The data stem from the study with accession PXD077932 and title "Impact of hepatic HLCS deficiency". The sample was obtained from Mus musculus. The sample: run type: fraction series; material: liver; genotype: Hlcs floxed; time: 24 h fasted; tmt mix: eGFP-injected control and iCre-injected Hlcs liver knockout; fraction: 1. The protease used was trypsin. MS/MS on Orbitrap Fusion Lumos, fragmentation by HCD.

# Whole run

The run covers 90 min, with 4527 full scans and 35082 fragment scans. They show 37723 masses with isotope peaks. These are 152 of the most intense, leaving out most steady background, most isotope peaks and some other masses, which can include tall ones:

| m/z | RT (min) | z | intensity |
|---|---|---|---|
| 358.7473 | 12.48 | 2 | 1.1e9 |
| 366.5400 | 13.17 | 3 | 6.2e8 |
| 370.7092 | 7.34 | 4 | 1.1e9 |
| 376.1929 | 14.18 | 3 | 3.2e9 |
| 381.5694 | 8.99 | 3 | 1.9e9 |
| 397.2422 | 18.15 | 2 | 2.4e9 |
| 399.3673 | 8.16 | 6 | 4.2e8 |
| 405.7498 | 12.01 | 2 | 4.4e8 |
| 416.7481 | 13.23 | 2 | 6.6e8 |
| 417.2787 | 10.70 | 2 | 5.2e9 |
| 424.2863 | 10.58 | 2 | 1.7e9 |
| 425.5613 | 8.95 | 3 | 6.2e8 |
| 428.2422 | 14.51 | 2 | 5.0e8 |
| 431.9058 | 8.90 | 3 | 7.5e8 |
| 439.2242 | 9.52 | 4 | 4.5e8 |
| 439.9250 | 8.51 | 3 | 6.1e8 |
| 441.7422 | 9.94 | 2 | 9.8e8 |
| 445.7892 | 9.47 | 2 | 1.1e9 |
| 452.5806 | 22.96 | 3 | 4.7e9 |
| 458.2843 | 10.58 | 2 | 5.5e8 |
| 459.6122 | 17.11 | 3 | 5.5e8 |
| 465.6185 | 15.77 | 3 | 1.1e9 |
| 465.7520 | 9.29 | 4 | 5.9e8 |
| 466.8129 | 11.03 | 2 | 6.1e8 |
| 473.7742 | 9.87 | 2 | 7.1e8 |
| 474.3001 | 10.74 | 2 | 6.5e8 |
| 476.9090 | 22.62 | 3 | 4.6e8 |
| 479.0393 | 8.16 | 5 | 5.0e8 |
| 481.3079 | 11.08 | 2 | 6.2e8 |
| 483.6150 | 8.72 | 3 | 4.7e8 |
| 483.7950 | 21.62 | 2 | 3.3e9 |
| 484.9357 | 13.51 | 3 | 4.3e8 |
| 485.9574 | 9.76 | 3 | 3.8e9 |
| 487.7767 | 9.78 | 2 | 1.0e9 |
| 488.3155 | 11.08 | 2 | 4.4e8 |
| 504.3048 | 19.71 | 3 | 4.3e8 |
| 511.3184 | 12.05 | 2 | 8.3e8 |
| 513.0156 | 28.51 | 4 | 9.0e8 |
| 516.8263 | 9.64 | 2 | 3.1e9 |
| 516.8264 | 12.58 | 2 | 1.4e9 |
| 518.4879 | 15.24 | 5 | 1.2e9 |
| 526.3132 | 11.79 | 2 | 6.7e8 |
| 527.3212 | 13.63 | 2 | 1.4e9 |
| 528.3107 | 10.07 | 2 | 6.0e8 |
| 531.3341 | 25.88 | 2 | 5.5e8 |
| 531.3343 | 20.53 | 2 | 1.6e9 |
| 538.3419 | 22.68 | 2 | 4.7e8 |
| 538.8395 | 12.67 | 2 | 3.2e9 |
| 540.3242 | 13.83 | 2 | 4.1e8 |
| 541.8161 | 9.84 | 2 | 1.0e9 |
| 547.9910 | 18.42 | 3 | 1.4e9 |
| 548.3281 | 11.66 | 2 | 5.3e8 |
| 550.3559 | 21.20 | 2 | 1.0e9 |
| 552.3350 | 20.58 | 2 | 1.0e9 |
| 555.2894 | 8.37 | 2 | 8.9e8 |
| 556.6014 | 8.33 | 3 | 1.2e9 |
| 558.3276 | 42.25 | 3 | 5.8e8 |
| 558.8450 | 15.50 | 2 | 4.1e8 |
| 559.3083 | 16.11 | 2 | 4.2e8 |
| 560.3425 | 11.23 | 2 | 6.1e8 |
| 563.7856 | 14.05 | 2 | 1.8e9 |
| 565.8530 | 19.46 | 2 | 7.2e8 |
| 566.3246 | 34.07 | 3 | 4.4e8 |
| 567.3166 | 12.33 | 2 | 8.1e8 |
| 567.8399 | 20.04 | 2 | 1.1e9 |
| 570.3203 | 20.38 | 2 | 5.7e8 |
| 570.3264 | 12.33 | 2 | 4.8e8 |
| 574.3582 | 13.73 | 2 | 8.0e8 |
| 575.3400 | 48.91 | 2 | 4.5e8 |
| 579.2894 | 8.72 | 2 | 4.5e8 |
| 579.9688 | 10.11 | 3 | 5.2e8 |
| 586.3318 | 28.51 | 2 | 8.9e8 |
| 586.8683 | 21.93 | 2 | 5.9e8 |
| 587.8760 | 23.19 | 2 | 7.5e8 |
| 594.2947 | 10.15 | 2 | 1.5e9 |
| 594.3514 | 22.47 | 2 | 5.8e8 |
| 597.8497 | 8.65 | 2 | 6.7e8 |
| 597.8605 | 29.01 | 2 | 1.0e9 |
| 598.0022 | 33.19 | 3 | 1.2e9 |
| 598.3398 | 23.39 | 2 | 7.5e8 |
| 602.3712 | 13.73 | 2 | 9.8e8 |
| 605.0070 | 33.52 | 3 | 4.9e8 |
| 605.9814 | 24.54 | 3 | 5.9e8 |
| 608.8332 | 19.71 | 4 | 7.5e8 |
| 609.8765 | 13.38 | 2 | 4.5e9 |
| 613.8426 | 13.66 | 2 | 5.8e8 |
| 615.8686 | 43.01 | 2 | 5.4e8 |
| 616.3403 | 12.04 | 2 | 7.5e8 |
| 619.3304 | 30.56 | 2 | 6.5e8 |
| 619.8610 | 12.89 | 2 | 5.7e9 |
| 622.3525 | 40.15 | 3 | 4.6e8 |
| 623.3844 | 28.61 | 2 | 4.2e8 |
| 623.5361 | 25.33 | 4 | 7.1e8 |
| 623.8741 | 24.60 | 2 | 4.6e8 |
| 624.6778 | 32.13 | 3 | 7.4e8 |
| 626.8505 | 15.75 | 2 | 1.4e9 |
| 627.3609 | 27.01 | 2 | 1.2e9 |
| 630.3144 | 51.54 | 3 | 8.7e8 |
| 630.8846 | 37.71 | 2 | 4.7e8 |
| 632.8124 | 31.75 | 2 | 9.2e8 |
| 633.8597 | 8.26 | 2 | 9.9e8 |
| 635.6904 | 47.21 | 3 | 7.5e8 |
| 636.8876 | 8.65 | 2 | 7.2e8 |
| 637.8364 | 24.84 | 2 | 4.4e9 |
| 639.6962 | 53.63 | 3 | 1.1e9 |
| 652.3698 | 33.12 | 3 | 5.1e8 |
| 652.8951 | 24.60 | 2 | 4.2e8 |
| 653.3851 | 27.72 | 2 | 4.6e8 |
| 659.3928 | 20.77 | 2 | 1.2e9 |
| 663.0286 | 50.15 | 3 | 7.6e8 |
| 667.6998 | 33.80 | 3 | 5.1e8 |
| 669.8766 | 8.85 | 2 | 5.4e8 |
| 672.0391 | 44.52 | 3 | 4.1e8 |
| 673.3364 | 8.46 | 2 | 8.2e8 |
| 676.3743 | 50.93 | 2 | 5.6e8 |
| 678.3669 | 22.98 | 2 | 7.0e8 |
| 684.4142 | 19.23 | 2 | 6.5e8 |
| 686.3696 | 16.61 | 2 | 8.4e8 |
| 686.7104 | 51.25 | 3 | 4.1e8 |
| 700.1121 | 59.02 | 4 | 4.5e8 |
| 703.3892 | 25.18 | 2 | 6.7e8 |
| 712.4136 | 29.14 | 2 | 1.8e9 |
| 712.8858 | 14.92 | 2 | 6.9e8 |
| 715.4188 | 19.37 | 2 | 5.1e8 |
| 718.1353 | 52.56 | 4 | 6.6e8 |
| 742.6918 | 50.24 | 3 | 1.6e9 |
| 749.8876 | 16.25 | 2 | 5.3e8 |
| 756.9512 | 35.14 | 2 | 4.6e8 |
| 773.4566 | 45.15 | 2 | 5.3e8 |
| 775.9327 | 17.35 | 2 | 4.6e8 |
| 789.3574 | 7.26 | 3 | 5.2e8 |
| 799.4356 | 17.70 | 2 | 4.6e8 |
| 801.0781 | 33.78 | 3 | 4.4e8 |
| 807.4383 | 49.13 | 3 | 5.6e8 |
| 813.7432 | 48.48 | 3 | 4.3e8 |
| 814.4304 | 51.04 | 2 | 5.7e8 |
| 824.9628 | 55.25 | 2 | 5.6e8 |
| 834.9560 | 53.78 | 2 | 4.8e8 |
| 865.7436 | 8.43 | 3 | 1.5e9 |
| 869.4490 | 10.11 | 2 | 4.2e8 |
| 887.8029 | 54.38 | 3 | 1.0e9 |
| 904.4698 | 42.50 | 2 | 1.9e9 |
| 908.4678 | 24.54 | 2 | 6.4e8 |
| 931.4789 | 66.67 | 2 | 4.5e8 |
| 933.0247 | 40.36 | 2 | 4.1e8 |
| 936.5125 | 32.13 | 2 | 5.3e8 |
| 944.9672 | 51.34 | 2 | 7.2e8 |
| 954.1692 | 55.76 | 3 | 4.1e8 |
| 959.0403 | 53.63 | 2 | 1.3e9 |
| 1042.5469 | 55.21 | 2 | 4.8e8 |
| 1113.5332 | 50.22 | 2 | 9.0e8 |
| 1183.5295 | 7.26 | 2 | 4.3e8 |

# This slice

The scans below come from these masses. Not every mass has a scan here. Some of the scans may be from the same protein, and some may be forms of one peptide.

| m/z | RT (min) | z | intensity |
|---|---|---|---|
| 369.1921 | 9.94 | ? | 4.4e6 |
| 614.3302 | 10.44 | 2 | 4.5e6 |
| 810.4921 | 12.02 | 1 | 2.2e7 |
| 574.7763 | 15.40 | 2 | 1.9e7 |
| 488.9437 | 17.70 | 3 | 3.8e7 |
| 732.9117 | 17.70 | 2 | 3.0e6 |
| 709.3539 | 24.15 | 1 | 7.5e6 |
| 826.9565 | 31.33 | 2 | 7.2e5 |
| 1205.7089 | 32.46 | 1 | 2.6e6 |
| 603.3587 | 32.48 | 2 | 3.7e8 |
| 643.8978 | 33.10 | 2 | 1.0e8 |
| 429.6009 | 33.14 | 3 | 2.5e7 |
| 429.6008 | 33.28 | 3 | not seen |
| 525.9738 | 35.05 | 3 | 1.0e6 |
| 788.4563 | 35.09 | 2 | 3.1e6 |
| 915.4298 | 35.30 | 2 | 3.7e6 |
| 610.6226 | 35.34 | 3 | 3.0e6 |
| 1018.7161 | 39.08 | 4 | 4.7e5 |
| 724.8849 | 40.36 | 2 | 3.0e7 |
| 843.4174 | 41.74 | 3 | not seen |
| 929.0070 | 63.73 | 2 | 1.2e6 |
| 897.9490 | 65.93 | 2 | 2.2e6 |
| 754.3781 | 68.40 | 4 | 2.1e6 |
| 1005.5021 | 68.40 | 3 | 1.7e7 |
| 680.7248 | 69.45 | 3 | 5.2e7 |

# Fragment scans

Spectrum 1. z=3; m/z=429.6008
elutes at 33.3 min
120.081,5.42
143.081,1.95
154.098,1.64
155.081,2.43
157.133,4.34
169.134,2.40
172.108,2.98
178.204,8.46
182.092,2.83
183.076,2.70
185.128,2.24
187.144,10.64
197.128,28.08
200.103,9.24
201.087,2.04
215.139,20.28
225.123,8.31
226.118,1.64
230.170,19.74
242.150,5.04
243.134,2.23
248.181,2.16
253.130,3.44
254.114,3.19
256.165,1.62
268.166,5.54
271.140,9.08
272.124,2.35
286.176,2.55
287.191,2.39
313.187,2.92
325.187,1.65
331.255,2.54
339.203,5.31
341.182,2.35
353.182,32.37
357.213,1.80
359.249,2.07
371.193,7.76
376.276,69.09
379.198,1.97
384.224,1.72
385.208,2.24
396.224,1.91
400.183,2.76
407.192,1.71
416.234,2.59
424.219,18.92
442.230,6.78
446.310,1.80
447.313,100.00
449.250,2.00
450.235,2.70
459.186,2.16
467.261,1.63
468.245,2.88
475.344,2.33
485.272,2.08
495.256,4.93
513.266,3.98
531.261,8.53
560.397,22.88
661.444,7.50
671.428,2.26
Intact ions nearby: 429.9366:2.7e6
Possible sequences:
* EIQAALTLAK[TMT6plex] 99%
Source protein: 3-hydroxyacyl-CoA dehydrogenase type-2 (Hsd17b10, O08756)
Interpreted peaks:
376.276 → y1+
447.313 → y2+
560.397 → y3+
661.444 → y4+
243.134 → b2+
371.193 → b3+
442.230 → b4+
513.266 → b5+
359.249 → y1-NH3+
225.123 → b2-H2O+
353.182 → b3-H2O+
424.219 → b4-H2O+
495.256 → b5-H2O+
215.139 → a2+
485.272 → a5+
143.081 → AA internal
157.133 → AL-CO internal
172.108 → QA-CO internal
185.128 → AL internal
200.103 → QA internal
242.150 → IQ internal
256.165 → AAL internal
268.166 → ALT-H2O internal
271.140 → QAA internal
286.176 → ALT internal
313.187 → IQA internal
357.213 → AALT internal
384.224 → IQAA internal
230.170 → tag ion

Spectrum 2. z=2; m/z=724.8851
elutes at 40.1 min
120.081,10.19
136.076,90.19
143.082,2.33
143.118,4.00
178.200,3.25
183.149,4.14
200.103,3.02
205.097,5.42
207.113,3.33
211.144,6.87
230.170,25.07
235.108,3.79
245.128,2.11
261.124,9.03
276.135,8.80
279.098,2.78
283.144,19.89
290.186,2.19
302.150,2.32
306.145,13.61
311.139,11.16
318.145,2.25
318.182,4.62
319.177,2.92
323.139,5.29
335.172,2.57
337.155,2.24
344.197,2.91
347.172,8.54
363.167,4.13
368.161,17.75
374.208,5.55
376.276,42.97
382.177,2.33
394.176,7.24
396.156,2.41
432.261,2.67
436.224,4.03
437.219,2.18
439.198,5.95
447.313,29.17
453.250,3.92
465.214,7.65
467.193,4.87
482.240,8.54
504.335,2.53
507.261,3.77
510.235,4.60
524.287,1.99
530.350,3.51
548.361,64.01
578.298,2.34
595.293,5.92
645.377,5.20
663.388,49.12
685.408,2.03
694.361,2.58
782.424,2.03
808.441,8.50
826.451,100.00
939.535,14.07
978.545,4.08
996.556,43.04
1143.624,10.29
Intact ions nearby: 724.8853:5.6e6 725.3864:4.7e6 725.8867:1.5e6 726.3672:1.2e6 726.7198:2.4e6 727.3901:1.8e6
Possible sequences:
* AAYFGIYDTAK[TMT6plex] 99%
Source protein: ADP/ATP translocase 2 (Slc25a5, P51881)
Interpreted peaks:
376.276 → y1+
447.313 → y2+
548.361 → y3+
663.388 → y4+
826.451 → y5+
939.535 → y6+
996.556 → y7+
1143.624 → y8+
143.082 → b2+
306.145 → b3+
510.235 → b5+
530.350 → y3-H2O+
645.377 → y4-H2O+
808.441 → y5-H2O+
978.545 → y7-H2O+
482.240 → a5+
205.097 → FG internal
207.113 → AY-CO internal
235.108 → AY internal
279.098 → YD internal
283.144 → YF-CO internal
311.139 → YF internal
318.182 → FGI internal
368.161 → YFG internal
382.177 → AYF internal
439.198 → AYFG internal
120.081 → Imm-F
136.076 → Imm-Y
230.170 → tag ion

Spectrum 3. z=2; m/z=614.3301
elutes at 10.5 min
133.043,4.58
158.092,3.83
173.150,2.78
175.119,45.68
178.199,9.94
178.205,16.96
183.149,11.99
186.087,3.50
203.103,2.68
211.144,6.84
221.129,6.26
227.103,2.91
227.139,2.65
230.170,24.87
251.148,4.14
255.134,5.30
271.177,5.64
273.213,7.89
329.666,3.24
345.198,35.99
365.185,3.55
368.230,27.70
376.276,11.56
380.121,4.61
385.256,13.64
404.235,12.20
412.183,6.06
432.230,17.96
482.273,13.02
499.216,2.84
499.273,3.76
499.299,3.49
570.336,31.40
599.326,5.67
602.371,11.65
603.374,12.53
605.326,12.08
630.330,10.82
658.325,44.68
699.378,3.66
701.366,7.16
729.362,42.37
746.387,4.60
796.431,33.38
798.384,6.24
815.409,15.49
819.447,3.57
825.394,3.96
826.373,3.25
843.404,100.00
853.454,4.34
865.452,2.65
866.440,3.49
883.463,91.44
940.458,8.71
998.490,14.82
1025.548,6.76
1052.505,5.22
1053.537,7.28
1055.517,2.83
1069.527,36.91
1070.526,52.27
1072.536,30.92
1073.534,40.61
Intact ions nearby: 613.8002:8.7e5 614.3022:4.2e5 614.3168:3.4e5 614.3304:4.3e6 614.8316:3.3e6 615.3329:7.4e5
Possible sequences:
* [TMT6plex]-DSPEANPIR 99%
Source protein: Acylcarnitine hydrolase (Ces2c, Q91WG0)
Interpreted peaks:
175.119 → y1+
385.256 → y3+
499.299 → y4+
570.336 → y5+
699.378 → y6+
796.431 → y7+
883.463 → y8+
345.198 → b1+
432.230 → b2+
658.325 → b4+
729.362 → b5+
843.404 → b6+
940.458 → b7+
1053.537 → b8+
158.092 → y1-NH3+
271.177 → y2-NH3+
368.230 → y3-NH3+
482.273 → y4-NH3+
865.452 → y8-H2O+
866.440 → y8-NH3+
825.394 → b6-H2O+
826.373 → b6-NH3+
404.235 → a2+
630.330 → a4+
701.366 → a5+
815.409 → a6+
1025.548 → a8+
605.326 → prec-H2O++
183.149 → PI-CO internal
186.087 → AN internal
211.144 → PI internal
227.103 → PE internal
412.183 → PEAN internal
230.170 → tag ion

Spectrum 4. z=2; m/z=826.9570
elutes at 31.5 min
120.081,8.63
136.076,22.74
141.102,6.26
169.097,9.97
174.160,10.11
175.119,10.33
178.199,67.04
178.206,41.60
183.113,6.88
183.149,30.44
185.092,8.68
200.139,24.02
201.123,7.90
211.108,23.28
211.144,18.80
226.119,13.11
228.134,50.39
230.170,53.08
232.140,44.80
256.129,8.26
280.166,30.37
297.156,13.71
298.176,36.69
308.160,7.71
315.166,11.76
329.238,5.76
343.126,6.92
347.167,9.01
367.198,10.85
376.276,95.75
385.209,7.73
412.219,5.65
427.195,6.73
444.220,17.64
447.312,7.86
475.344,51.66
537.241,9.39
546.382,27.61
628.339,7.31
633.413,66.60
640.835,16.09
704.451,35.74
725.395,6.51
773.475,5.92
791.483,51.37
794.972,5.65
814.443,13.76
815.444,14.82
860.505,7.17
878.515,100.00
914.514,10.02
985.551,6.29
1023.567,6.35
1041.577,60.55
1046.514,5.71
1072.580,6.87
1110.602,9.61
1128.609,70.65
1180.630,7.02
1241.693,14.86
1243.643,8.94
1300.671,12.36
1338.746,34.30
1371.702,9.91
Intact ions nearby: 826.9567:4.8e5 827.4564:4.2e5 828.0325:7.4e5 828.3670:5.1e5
Possible sequences:
* NLSPLSYSSASAVK[TMT6plex] 99%
Source protein: Carotenoid-cleaving dioxygenase, mitochondrial (Bco2, Q99NF1)
Interpreted peaks:
376.276 → y1+
475.344 → y2+
546.382 → y3+
633.413 → y4+
704.451 → y5+
791.483 → y6+
878.515 → y7+
1041.577 → y8+
1128.609 → y9+
1241.693 → y10+
1338.746 → y11+
228.134 → b2+
315.166 → b3+
412.219 → b4+
773.475 → y6-H2O+
860.505 → y7-H2O+
1023.567 → y8-H2O+
1110.602 → y9-H2O+
211.108 → b2-NH3+
297.156 → b3-H2O+
200.139 → a2+
183.113 → LS-H2O internal
183.149 → PL-CO internal
185.092 → SP internal
201.123 → LS internal
211.144 → PL internal
280.166 → LSP-H2O internal
298.176 → LSP internal
385.209 → SPLS internal
136.076 → Imm-Y
230.170 → tag ion

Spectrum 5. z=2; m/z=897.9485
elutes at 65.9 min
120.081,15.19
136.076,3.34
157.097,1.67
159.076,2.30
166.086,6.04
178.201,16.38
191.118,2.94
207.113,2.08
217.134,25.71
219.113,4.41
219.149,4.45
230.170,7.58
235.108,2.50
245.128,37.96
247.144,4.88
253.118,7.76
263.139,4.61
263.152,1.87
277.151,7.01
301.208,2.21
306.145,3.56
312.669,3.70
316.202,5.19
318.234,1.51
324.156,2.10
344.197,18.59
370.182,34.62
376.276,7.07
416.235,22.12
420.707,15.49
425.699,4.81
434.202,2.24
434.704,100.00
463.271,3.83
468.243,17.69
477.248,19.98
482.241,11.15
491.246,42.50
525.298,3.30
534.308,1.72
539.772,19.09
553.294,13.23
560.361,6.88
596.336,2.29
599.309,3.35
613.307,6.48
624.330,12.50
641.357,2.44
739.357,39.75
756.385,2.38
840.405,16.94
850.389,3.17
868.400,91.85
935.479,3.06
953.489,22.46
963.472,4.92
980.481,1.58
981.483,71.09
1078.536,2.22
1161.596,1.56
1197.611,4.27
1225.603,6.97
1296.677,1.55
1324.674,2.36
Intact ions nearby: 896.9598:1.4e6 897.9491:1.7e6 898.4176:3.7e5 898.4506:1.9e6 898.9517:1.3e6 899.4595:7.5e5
Possible sequences:
* [TMT6plex]-ADHADEIPFVFASF 99%
Source protein: Acylcarnitine hydrolase (Ces2c, Q91WG0)
Interpreted peaks:
166.086 → y1+
253.118 → y2+
324.156 → y3+
301.208 → b1+
416.235 → b2+
553.294 → b3+
624.330 → b4+
739.357 → b5+
868.400 → b6+
981.483 → b7+
491.246 → b7++
1078.536 → b8+
539.772 → b8++
1225.603 → b9+
613.307 → b9++
1324.674 → b10+
235.108 → y2-H2O+
306.145 → y3-H2O+
850.389 → b6-H2O+
963.472 → b7-H2O+
482.241 → b7-H2O++
525.298 → a3+
596.336 → a4+
840.405 → a6+
953.489 → a7+
1197.611 → a9+
1296.677 → a10+
159.076 → AS internal
191.118 → FA-CO internal
217.134 → PF-CO internal
219.113 → FA internal
219.149 → FV-CO internal
245.128 → PF internal
247.144 → FV internal
344.197 → PFV internal
120.081 → Imm-F
230.170 → tag ion

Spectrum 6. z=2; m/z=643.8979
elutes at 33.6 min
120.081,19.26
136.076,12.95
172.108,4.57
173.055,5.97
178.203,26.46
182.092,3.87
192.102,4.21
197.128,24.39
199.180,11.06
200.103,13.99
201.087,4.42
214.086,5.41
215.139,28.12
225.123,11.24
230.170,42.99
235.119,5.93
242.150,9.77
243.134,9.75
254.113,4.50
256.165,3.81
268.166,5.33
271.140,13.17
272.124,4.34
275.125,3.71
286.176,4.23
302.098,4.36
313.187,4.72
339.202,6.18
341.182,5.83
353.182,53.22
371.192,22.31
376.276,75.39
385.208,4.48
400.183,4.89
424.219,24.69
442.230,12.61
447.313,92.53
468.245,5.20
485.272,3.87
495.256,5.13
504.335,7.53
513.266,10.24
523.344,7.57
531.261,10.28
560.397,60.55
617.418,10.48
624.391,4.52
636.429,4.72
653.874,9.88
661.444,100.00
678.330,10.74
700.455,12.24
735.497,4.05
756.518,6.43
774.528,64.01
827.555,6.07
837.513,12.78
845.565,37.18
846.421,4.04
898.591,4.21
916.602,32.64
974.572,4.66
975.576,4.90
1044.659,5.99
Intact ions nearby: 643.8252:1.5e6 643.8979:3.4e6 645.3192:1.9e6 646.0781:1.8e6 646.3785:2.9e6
The same neutral mass as scan 1, at another charge and at about the same time. Recurring here: that scan's b2+, b3+, b4+, b5+, y1+, y2+, y3+ and y4+.
Possible sequences:
* EIQAALTLAK[TMT6plex] 99%
Source protein: 3-hydroxyacyl-CoA dehydrogenase type-2 (Hsd17b10, O08756)
Interpreted peaks:
376.276 → y1+
447.313 → y2+
560.397 → y3+
661.444 → y4+
774.528 → y5+
845.565 → y6+
916.602 → y7+
1044.659 → y8+
243.134 → b2+
371.192 → b3+
442.230 → b4+
513.266 → b5+
756.518 → y5-H2O+
827.555 → y6-H2O+
898.591 → y7-H2O+
225.123 → b2-H2O+
353.182 → b3-H2O+
424.219 → b4-H2O+
495.256 → b5-H2O+
215.139 → a2+
485.272 → a5+
172.108 → QA-CO internal
200.103 → QA internal
242.150 → IQ internal
256.165 → AAL internal
268.166 → ALT-H2O internal
271.140 → QAA internal
286.176 → ALT internal
313.187 → IQA internal
230.170 → tag ion

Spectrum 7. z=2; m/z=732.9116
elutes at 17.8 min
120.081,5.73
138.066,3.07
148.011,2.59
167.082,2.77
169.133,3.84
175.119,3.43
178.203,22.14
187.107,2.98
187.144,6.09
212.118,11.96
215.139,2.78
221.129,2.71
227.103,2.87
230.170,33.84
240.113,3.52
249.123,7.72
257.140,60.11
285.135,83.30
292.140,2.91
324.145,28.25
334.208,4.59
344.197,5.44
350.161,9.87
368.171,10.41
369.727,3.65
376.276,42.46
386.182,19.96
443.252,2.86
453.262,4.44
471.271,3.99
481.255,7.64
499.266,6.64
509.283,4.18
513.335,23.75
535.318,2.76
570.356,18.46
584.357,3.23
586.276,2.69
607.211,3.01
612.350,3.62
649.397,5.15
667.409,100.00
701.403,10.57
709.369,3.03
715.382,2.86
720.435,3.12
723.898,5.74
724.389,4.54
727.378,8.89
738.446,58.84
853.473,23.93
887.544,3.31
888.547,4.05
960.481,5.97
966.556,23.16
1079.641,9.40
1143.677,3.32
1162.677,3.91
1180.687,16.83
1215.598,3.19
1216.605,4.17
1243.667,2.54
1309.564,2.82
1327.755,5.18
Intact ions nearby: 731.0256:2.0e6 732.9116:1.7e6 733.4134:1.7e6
Possible sequences:
* HFTILDAPGHK[TMT6plex] 99%
Source protein: Eukaryotic peptide chain release factor GTP-binding subunit ERF3A (Gspt1, Q8R050) (or a close relative)
Interpreted peaks:
376.276 → y1+
513.335 → y2+
570.356 → y3+
667.409 → y4+
738.446 → y5+
369.727 → y5++
853.473 → y6+
966.556 → y7+
1079.641 → y8+
1180.687 → y9+
1327.755 → y10+
285.135 → b2+
386.182 → b3+
499.266 → b4+
612.350 → b5+
727.378 → b6+
649.397 → y4-H2O+
1162.677 → y9-H2O+
368.171 → b3-H2O+
481.255 → b4-H2O+
709.369 → b6-H2O+
257.140 → a2+
471.271 → a4+
584.357 → a5+
187.144 → TI-CO internal
215.139 → TI internal
221.129 → FT-CO internal
249.123 → FT internal
292.140 → PGH internal
443.252 → TILD internal
120.081 → Imm-F
230.170 → tag ion

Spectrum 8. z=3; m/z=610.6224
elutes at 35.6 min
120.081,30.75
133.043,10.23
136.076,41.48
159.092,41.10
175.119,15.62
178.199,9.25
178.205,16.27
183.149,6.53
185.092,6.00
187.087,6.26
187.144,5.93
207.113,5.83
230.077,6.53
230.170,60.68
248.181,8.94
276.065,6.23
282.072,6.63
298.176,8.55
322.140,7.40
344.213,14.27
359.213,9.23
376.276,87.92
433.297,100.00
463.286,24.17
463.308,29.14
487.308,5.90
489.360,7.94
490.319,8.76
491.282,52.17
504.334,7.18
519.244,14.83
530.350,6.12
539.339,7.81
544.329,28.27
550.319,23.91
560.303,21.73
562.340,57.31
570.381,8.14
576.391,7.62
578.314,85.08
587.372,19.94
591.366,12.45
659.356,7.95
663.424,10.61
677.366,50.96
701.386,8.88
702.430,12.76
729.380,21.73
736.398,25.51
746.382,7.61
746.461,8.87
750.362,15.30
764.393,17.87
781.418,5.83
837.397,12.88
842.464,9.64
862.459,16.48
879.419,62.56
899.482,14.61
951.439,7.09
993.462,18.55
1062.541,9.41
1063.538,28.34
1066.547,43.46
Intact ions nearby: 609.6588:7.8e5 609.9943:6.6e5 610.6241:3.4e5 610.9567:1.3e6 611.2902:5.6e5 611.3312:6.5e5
Possible sequences:
* [TMT6plex]-GGFSWDNC[Carbamidomethyl]DEGK[TMT6plex] 99%
Source protein: Ganglioside GM2 activator (Gm2a, Q60648)
Interpreted peaks:
376.276 → y1+
433.297 → y2+
562.340 → y3+
677.366 → y4+
837.397 → y5+
951.439 → y6+
344.213 → b2+
491.282 → b3+
578.314 → b4+
764.393 → b5+
879.419 → b6+
993.462 → b7+
544.329 → y3-H2O+
659.356 → y4-H2O+
560.303 → b4-H2O+
746.382 → b5-H2O+
463.286 → a3+
550.319 → a4+
736.398 → a5+
230.077 → DN internal
276.065 → C[Carbamidomethyl]D internal
120.081 → Imm-F
133.043 → Imm-C(cam)
159.092 → Imm-W
230.170 → tag ion

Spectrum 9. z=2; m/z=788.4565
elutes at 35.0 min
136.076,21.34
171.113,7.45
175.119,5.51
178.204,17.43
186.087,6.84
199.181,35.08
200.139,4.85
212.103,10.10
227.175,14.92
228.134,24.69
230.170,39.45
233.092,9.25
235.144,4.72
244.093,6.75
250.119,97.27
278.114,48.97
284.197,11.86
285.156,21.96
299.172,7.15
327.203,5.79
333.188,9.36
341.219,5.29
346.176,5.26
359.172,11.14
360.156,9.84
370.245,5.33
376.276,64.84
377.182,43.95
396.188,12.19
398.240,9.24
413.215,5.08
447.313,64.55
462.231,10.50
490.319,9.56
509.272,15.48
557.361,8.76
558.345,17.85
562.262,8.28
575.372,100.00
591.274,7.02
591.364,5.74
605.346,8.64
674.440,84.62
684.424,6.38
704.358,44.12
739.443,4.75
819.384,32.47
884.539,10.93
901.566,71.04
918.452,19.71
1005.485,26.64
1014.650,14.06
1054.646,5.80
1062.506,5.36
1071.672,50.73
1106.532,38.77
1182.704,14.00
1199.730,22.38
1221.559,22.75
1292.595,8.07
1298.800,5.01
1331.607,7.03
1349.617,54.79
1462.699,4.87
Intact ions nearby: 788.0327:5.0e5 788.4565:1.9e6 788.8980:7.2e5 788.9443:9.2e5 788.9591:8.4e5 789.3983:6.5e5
Possible sequences:
* NYVQGINLVQAK[TMT6plex] 99%
Source protein: Large ribosomal subunit protein bL12m (Mrpl12, Q9DB15)
Interpreted peaks:
376.276 → y1+
447.313 → y2+
575.372 → y3+
674.440 → y4+
901.566 → y6+
1014.650 → y7+
1071.672 → y8+
1199.730 → y9+
1298.800 → y10+
278.114 → b2+
377.182 → b3+
562.262 → b5+
557.361 → y3-H2O+
558.345 → y3-NH3+
884.539 → y6-NH3+
1054.646 → y8-NH3+
1182.704 → y9-NH3+
359.172 → b3-H2O+
360.156 → b3-NH3+
250.119 → a2+
171.113 → GI internal
186.087 → QG internal
200.139 → VQ-CO internal
228.134 → VQ internal
285.156 → VQG internal
299.172 → QGI internal
327.203 → NLV internal
341.219 → INL internal
398.240 → VQGI internal
413.215 → QGIN internal
136.076 → Imm-Y
230.170 → tag ion

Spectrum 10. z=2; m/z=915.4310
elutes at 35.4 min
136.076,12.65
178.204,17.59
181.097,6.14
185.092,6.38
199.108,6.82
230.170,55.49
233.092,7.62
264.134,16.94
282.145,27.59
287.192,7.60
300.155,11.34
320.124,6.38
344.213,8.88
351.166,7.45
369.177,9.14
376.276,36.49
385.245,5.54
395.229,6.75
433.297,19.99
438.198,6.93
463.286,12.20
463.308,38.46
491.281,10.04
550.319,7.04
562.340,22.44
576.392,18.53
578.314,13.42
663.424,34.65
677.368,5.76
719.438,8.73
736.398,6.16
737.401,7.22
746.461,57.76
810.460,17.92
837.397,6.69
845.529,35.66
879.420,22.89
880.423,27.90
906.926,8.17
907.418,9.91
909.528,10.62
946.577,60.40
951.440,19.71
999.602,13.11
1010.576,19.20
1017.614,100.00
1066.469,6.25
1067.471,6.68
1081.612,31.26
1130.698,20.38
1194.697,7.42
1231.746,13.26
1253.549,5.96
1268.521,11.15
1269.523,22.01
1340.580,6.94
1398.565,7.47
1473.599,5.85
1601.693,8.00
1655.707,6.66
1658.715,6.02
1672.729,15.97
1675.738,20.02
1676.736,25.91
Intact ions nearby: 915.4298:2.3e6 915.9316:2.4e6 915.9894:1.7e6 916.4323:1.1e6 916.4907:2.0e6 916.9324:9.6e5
Same neutral mass as scan 8, in a different charge state and at about the same time. Recurring here: that scan's b4+, b6+, y1+, y2+, y3+, y4+, y5+ and y6+.
Possible sequences:
* [TMT6plex]-GGFSWDNC[Carbamidomethyl]DEGK[TMT6plex] 99%
Source protein: Ganglioside GM2 activator (Gm2a, Q60648)
Interpreted peaks:
376.276 → y1+
433.297 → y2+
562.340 → y3+
677.368 → y4+
837.397 → y5+
951.440 → y6+
1066.469 → y7+
287.192 → b1+
344.213 → b2+
491.281 → b3+
578.314 → b4+
879.420 → b6+
1268.521 → b9+
463.286 → a3+
550.319 → a4+
230.170 → tag ion
1067.471 → y7+ M+1

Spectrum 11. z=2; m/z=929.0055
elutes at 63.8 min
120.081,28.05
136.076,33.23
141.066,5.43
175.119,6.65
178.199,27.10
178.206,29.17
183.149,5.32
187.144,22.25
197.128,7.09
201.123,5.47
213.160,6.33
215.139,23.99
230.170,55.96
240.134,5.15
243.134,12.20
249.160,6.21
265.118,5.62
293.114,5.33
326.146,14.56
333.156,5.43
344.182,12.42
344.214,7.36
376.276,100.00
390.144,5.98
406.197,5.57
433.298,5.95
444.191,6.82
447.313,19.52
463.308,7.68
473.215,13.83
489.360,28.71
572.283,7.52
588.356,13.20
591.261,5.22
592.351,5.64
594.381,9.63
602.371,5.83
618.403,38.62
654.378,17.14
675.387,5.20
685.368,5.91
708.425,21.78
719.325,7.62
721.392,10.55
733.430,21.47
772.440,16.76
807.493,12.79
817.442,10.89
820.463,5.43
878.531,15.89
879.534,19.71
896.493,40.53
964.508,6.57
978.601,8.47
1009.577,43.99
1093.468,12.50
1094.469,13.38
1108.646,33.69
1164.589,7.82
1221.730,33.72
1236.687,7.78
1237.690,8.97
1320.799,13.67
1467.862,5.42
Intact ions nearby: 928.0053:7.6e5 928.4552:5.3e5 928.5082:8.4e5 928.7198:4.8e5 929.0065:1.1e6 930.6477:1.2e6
Possible sequences:
* GM[Oxidation]GGAFVLVLYDEIK[TMT6plex] 99%
Source protein: ADP/ATP translocase 2 (Slc25a5, P51881) (or a close relative)
Interpreted peaks:
376.276 → y1+
489.360 → y2+
618.403 → y3+
733.430 → y4+
896.493 → y5+
1009.577 → y6+
1108.646 → y7+
1221.730 → y8+
1320.799 → y9+
1467.862 → y10+
390.144 → b5+
141.066 → b2-CH4SO+
326.146 → b5-CH4SO+
473.215 → b6-CH4SO+
572.283 → b7-CH4SO+
685.368 → b8-CH4SO+
213.160 → VL internal
215.139 → EI-CO internal
243.134 → EI internal
333.156 → GGAF internal
120.081 → Imm-F
136.076 → Imm-Y
230.170 → tag ion

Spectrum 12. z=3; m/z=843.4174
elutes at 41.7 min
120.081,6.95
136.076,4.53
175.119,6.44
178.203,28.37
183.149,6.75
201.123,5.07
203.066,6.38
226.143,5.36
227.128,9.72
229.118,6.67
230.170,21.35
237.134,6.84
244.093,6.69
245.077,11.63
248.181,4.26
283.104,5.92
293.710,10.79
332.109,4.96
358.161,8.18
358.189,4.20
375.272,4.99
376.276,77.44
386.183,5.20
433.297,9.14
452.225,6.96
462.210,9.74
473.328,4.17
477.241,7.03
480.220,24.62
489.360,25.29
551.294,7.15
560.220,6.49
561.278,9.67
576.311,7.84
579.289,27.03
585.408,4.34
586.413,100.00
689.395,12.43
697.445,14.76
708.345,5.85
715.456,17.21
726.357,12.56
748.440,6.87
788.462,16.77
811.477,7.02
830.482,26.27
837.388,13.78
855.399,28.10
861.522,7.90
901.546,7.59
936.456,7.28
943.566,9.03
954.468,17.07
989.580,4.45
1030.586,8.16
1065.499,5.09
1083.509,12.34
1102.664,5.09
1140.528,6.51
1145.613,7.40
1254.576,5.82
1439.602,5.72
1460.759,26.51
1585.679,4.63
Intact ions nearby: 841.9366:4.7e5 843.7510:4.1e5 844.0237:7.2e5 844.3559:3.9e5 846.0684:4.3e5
Possible sequences:
* ENVHVFEVEGNSDELDEPIK[TMT6plex] 99%
Source protein: Threonine synthase-like 2 (Thnsl2, Q80W22)
Interpreted peaks:
376.276 → y1+
489.360 → y2+
586.413 → y3+
293.710 → y3++
715.456 → y4+
830.482 → y5+
943.566 → y6+
244.093 → b2+
480.220 → b4+
579.289 → b5+
726.357 → b6+
855.399 → b7+
954.468 → b8+
1083.509 → b9+
1140.528 → b10+
1254.576 → b11+
1585.679 → b14+
697.445 → y4-H2O+
462.210 → b4-H2O+
561.278 → b5-H2O+
708.345 → b6-H2O+
837.388 → b7-H2O+
936.456 → b8-H2O+
1065.499 → b9-H2O+
1439.602 → b13-NH3+
452.225 → a4+
551.294 → a5+
201.123 → EV-CO internal
203.066 → SD internal
229.118 → EV internal
237.134 → VH internal
245.077 → DE internal
332.109 → SDE internal
358.161 → EVE internal
120.081 → Imm-F
230.170 → tag ion

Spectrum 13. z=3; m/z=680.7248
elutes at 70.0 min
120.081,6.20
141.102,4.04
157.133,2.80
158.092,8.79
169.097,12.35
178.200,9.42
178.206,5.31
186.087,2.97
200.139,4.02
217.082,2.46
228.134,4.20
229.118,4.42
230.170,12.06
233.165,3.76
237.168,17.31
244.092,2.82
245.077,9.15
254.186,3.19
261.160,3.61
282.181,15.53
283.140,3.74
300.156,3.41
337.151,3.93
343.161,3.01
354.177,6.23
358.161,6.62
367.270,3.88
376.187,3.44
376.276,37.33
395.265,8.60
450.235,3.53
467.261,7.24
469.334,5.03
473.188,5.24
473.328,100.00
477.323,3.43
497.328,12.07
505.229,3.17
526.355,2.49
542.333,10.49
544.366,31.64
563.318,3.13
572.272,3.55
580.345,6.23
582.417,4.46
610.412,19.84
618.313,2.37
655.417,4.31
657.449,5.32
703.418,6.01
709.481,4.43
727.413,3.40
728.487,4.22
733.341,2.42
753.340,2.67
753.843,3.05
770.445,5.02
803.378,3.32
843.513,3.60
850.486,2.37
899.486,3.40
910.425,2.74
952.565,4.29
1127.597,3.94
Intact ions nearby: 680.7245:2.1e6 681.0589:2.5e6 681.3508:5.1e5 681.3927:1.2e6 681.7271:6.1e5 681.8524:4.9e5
Possible sequences: none found

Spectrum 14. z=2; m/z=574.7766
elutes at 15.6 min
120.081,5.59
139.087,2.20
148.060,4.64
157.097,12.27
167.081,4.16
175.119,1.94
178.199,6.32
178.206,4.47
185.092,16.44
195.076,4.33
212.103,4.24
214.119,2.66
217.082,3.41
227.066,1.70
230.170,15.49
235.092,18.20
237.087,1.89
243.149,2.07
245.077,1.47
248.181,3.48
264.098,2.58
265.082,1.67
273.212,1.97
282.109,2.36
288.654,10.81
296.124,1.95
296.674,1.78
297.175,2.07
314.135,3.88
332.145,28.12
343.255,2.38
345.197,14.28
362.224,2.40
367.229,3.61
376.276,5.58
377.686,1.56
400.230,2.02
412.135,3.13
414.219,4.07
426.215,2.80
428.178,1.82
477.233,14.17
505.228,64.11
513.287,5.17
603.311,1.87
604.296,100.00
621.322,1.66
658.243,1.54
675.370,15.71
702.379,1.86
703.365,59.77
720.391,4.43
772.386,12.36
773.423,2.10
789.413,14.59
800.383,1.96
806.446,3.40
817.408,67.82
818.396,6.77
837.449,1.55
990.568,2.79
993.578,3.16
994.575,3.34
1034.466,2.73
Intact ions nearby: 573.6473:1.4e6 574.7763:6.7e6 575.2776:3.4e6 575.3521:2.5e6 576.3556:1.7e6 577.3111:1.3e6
Possible sequences:
* [TMT6plex]-DC[Carbamidomethyl]VVNPSE 99%
Source protein: Threonine synthase-like 2 (Thnsl2, Q80W22)
Interpreted peaks:
148.060 → y1+
235.092 → y2+
332.145 → y3+
345.197 → b1+
505.228 → b2+
604.296 → b3+
703.365 → b4+
817.408 → b5+
217.082 → y2-H2O+
314.135 → y3-H2O+
428.178 → y4-H2O+
800.383 → b5-NH3+
477.233 → a2+
675.370 → a4+
789.413 → a5+
157.097 → PS-CO internal
167.081 → PS-H2O internal
185.092 → PS internal
212.103 → NP internal
214.119 → VN internal
230.170 → tag ion

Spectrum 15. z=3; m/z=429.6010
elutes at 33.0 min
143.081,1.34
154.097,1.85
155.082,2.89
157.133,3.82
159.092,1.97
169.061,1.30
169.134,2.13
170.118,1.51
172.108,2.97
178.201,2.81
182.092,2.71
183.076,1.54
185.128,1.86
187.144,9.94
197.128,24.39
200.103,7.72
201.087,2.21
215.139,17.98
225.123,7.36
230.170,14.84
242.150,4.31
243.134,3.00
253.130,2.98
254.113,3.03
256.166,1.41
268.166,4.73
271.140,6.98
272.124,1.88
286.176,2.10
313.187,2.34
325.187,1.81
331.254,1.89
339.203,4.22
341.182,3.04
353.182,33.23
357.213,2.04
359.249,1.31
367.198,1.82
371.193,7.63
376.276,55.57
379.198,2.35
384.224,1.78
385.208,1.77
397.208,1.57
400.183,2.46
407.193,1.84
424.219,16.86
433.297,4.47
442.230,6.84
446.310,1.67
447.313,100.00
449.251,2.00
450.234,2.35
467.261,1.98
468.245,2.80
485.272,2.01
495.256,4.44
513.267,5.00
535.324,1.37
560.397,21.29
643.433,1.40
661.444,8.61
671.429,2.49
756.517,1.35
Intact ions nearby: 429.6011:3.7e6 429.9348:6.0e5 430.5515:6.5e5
Same neutral mass as scan 6, in a different charge state. Recurring here: that scan's b2+, b3+, b4+, b5+, y1+, y2+, y3+ and y4+.
Possible sequences:
* EIQAALTLAK[TMT6plex] 99%
Source protein: 3-hydroxyacyl-CoA dehydrogenase type-2 (Hsd17b10, O08756)
Interpreted peaks:
376.276 → y1+
447.313 → y2+
560.397 → y3+
661.444 → y4+
243.134 → b2+
371.193 → b3+
442.230 → b4+
513.267 → b5+
359.249 → y1-NH3+
643.433 → y4-H2O+
756.517 → y5-H2O+
225.123 → b2-H2O+
353.182 → b3-H2O+
424.219 → b4-H2O+
495.256 → b5-H2O+
215.139 → a2+
485.272 → a5+
143.081 → AA internal
157.133 → AL-CO internal
172.108 → QA-CO internal
185.128 → AL internal
200.103 → QA internal
242.150 → IQ internal
256.166 → AAL internal
268.166 → ALT-H2O internal
271.140 → QAA internal
286.176 → ALT internal
313.187 → IQA internal
357.213 → AALT internal
384.224 → IQAA internal
230.170 → tag ion

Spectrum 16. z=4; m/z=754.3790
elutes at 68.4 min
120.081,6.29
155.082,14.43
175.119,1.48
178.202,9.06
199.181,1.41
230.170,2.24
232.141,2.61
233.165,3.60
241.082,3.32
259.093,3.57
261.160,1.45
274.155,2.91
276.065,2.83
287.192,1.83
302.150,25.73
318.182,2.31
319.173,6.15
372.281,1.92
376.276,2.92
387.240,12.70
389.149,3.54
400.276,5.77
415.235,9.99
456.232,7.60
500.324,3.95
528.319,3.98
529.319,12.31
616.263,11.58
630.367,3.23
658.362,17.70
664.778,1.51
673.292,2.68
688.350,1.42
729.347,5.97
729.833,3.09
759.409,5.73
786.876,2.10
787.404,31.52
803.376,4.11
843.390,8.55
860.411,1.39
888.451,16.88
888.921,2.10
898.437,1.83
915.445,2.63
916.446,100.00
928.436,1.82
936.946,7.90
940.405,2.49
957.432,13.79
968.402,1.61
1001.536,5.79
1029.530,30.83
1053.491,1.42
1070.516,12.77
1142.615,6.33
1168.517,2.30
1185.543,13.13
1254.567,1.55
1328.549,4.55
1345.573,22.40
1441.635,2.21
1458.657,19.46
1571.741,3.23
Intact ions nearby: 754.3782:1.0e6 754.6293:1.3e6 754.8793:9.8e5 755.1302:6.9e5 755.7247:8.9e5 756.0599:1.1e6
Possible sequences:
* [TMT6plex]-GIEEEEILPGFILC[Carbamidomethyl]DLNNLC[Carbamidomethyl]HSGR 99%
Source protein: Eukaryotic peptide chain release factor GTP-binding subunit ERF3A (Gspt1, Q8R050)
Interpreted peaks:
175.119 → y1+
232.141 → y2+
319.173 → y3+
456.232 → y4+
616.263 → y5+
729.347 → y6+
843.390 → y7+
957.432 → y8+
1070.516 → y9+
1185.543 → y10+
1345.573 → y11+
673.292 → y11++
1458.657 → y12+
729.833 → y12++
1571.741 → y13+
936.946 → y16++
287.192 → b1+
400.276 → b2+
529.319 → b3+
658.362 → b4+
787.404 → b5+
916.446 → b6+
1029.530 → b7+
1142.615 → b8+
940.405 → y8-NH3+
1053.491 → y9-NH3+
1168.517 → y10-NH3+
1328.549 → y11-NH3+
664.778 → y11-NH3++
1441.635 → y12-NH3+
928.436 → y16-NH3++
898.437 → b6-H2O+
372.281 → a2+
630.367 → a4+
759.409 → a5+
888.451 → a6+
1001.536 → a7+
155.082 → PG internal
233.165 → FI-CO internal
241.082 → EE-H2O internal
259.093 → EE internal
261.160 → FI internal
276.065 → C[Carbamidomethyl]D internal
302.150 → PGF internal
318.182 → GFI internal
389.149 → LC[Carbamidomethyl]D internal
415.235 → LPGF internal
528.319 → PGFIL internal
688.350 → PGFILC[Carbamidomethyl] internal
120.081 → Imm-F
230.170 → tag ion

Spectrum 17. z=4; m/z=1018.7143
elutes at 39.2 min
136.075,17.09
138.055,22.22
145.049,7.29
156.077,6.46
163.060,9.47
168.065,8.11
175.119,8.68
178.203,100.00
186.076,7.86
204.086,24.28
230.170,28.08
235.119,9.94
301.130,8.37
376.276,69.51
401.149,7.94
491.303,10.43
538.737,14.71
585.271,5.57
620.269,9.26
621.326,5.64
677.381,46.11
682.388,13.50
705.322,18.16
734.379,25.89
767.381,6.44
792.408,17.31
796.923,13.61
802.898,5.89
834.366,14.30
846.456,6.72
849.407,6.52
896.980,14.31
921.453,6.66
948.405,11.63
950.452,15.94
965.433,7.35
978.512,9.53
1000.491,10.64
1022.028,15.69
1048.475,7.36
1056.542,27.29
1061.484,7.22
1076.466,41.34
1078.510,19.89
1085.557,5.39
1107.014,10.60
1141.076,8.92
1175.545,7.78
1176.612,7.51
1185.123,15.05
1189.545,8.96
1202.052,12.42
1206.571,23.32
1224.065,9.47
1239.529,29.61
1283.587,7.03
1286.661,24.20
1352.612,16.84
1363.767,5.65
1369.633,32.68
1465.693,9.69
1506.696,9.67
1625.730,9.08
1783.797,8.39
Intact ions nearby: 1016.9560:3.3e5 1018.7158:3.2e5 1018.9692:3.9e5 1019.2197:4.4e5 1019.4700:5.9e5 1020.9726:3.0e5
Possible sequences:
* [TMT6plex]-C[Carbamidomethyl]WEENQYLLC[Carbamidomethyl]PHSATAVNYHYQQTDSGQSSIR 90%
Source protein: Threonine synthase-like 2 (Thnsl2, Q80W22)
Interpreted peaks:
175.119 → y1+
734.379 → y7+
849.407 → y8+
950.452 → y9+
1078.510 → y10+
1206.571 → y11+
1369.633 → y12+
1506.696 → y13+
1783.797 → y15+
1107.014 → y20++
1175.545 → y21++
1224.065 → y22++
705.322 → b3+
834.366 → b4+
948.405 → b5+
1076.466 → b6+
1239.529 → b7+
1352.612 → b8+
1465.693 → b9+
1625.730 → b10+
1202.052 → b18++
1283.587 → b19++
1061.484 → y10-NH3+
1189.545 → y11-NH3+
965.433 → b13-NH3++
1048.475 → a6+
136.075 → Imm-Y
230.170 → tag ion

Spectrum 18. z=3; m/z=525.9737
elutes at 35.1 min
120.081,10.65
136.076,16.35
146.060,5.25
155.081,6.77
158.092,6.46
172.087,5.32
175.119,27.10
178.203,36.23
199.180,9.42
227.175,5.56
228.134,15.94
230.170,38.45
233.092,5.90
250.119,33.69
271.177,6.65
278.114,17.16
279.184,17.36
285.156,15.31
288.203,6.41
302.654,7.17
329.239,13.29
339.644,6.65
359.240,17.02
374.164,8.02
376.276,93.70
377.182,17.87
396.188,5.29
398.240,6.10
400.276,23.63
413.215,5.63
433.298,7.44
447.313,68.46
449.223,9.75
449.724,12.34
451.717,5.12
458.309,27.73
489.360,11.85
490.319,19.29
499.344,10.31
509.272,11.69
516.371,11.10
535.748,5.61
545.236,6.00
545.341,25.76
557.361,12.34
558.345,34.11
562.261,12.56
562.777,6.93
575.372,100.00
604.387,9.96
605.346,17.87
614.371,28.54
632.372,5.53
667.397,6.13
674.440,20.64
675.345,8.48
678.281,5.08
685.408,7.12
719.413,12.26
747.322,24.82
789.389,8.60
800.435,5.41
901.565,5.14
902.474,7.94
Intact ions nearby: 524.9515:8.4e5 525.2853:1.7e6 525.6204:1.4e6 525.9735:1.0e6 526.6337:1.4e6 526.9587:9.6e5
Same neutral mass as scan 9, at another charge and at about the same time. The peaks in common include that scan's b2+, b3+, b5+, y1+, y2+, y3+, y4+ and y6+.
Possible sequences:
* NYVQGINLVQAK[TMT6plex] 99%
Source protein: Large ribosomal subunit protein bL12m (Mrpl12, Q9DB15)
Interpreted peaks:
376.276 → y1+
447.313 → y2+
575.372 → y3+
674.440 → y4+
901.565 → y6+
278.114 → b2+
377.182 → b3+
562.261 → b5+
675.345 → b6+
789.389 → b7+
902.474 → b8+
557.361 → y3-H2O+
558.345 → y3-NH3+
545.236 → b5-NH3+
250.119 → a2+
228.134 → VQ internal
285.156 → VQG internal
398.240 → VQGI internal
413.215 → QGIN internal
136.076 → Imm-Y
230.170 → tag ion

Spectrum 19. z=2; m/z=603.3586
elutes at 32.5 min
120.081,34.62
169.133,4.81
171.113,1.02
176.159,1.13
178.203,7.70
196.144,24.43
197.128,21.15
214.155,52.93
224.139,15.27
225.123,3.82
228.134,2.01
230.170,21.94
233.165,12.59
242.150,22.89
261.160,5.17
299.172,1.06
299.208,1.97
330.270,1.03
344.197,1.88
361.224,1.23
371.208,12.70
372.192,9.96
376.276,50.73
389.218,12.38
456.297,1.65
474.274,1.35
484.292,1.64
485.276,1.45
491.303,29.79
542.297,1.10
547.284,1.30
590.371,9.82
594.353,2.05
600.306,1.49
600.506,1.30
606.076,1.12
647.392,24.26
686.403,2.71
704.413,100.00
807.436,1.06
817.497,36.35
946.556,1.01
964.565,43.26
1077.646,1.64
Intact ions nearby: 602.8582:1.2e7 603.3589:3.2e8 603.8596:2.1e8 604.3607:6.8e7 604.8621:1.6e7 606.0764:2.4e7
Possible sequences:
* QIFLGGVDK[TMT6plex] 99%
Source protein: ADP/ATP translocase 2 (Slc25a5, P51881)
Interpreted peaks:
376.276 → y1+
491.303 → y2+
590.371 → y3+
647.392 → y4+
704.413 → y5+
817.497 → y6+
964.565 → y7+
1077.646 → y8+
242.150 → b2+
389.218 → b3+
474.274 → y2-NH3+
686.403 → y5-H2O+
344.197 → y5-NH3++
946.556 → y7-H2O+
224.139 → b2-H2O+
225.123 → b2-NH3+
371.208 → b3-H2O+
372.192 → b3-NH3+
484.292 → b4-H2O+
485.276 → b4-NH3+
542.297 → b5-NH3+
214.155 → a2+
361.224 → a3+
594.353 → prec-H2O++
171.113 → LG internal
228.134 → LGG internal
233.165 → IF-CO internal
261.160 → IF internal
120.081 → Imm-F
230.170 → tag ion

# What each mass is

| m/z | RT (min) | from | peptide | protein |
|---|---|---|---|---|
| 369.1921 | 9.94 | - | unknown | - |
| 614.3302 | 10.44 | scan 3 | [TMT6plex]-DSPEANPIR | Ces2c |
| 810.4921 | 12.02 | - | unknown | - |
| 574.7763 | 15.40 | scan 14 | [TMT6plex]-DC[Carbamidomethyl]VVNPSE | Thnsl2 |
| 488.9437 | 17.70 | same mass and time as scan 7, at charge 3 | HFTILDAPGHK[TMT6plex] | Gspt1 (or a close relative) |
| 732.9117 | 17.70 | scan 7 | HFTILDAPGHK[TMT6plex] | Gspt1 (or a close relative) |
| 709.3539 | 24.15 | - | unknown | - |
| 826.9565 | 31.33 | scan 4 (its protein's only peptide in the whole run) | NLSPLSYSSASAVK[TMT6plex] | Bco2 (rests on one peptide) |
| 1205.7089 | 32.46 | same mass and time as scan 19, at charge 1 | QIFLGGVDK[TMT6plex] | Slc25a5 |
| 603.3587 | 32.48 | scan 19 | QIFLGGVDK[TMT6plex] | Slc25a5 |
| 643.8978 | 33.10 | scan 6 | EIQAALTLAK[TMT6plex] | Hsd17b10 |
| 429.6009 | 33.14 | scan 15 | EIQAALTLAK[TMT6plex] | Hsd17b10 |
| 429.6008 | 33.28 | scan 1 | EIQAALTLAK[TMT6plex] | Hsd17b10 |
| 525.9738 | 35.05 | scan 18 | NYVQGINLVQAK[TMT6plex] | Mrpl12 |
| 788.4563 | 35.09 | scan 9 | NYVQGINLVQAK[TMT6plex] | Mrpl12 |
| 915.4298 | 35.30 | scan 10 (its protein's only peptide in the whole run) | [TMT6plex]-GGFSWDNC[Carbamidomethyl]DEGK[TMT6plex] | Gm2a (rests on one peptide) |
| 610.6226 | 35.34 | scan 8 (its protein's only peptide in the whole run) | [TMT6plex]-GGFSWDNC[Carbamidomethyl]DEGK[TMT6plex] | Gm2a (rests on one peptide) |
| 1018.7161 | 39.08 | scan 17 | [TMT6plex]-C[Carbamidomethyl]WEENQYLLC[Carbamidomethyl]PHSATAVNYHYQQTDSGQSSIR | Thnsl2 |
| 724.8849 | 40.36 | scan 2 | AAYFGIYDTAK[TMT6plex] | Slc25a5 |
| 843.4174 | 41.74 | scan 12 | ENVHVFEVEGNSDELDEPIK[TMT6plex] | Thnsl2 |
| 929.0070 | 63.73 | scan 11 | GM[Oxidation]GGAFVLVLYDEIK[TMT6plex] | Slc25a5 (or a close relative) |
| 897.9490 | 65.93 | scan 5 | [TMT6plex]-ADHADEIPFVFASF | Ces2c |
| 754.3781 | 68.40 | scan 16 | [TMT6plex]-GIEEEEILPGFILC[Carbamidomethyl]DLNNLC[Carbamidomethyl]HSGR | Gspt1 |
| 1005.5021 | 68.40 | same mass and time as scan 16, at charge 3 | [TMT6plex]-GIEEEEILPGFILC[Carbamidomethyl]DLNNLC[Carbamidomethyl]HSGR | Gspt1 |
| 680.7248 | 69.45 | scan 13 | unknown | - |

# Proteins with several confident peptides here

- Scans 2, 11 and 19: 3 peptides of ADP/ATP translocase 2 (Slc25a5, P51881). These scans cover residues 97-105, 189-199 and 281-295 of its 298 residues. 1 of the peptides could also come from a close relative.
- Scans 3 and 5: 2 peptides of Acylcarnitine hydrolase (Ces2c, Q91WG0). These scans cover residues 28-36 and 457-470 of its 561 residues.
- Scans 7 and 16: 2 peptides of Eukaryotic peptide chain release factor GTP-binding subunit ERF3A (Gspt1, Q8R050). These scans cover residues 290-300 and 505-528 of its 636 residues. 1 of the peptides could also come from a close relative.
- Scans 12, 14 and 17: 3 peptides of Threonine synthase-like 2 (Thnsl2, Q80W22). These scans cover residues 184-203, 381-412 and 476-483 of its 483 residues.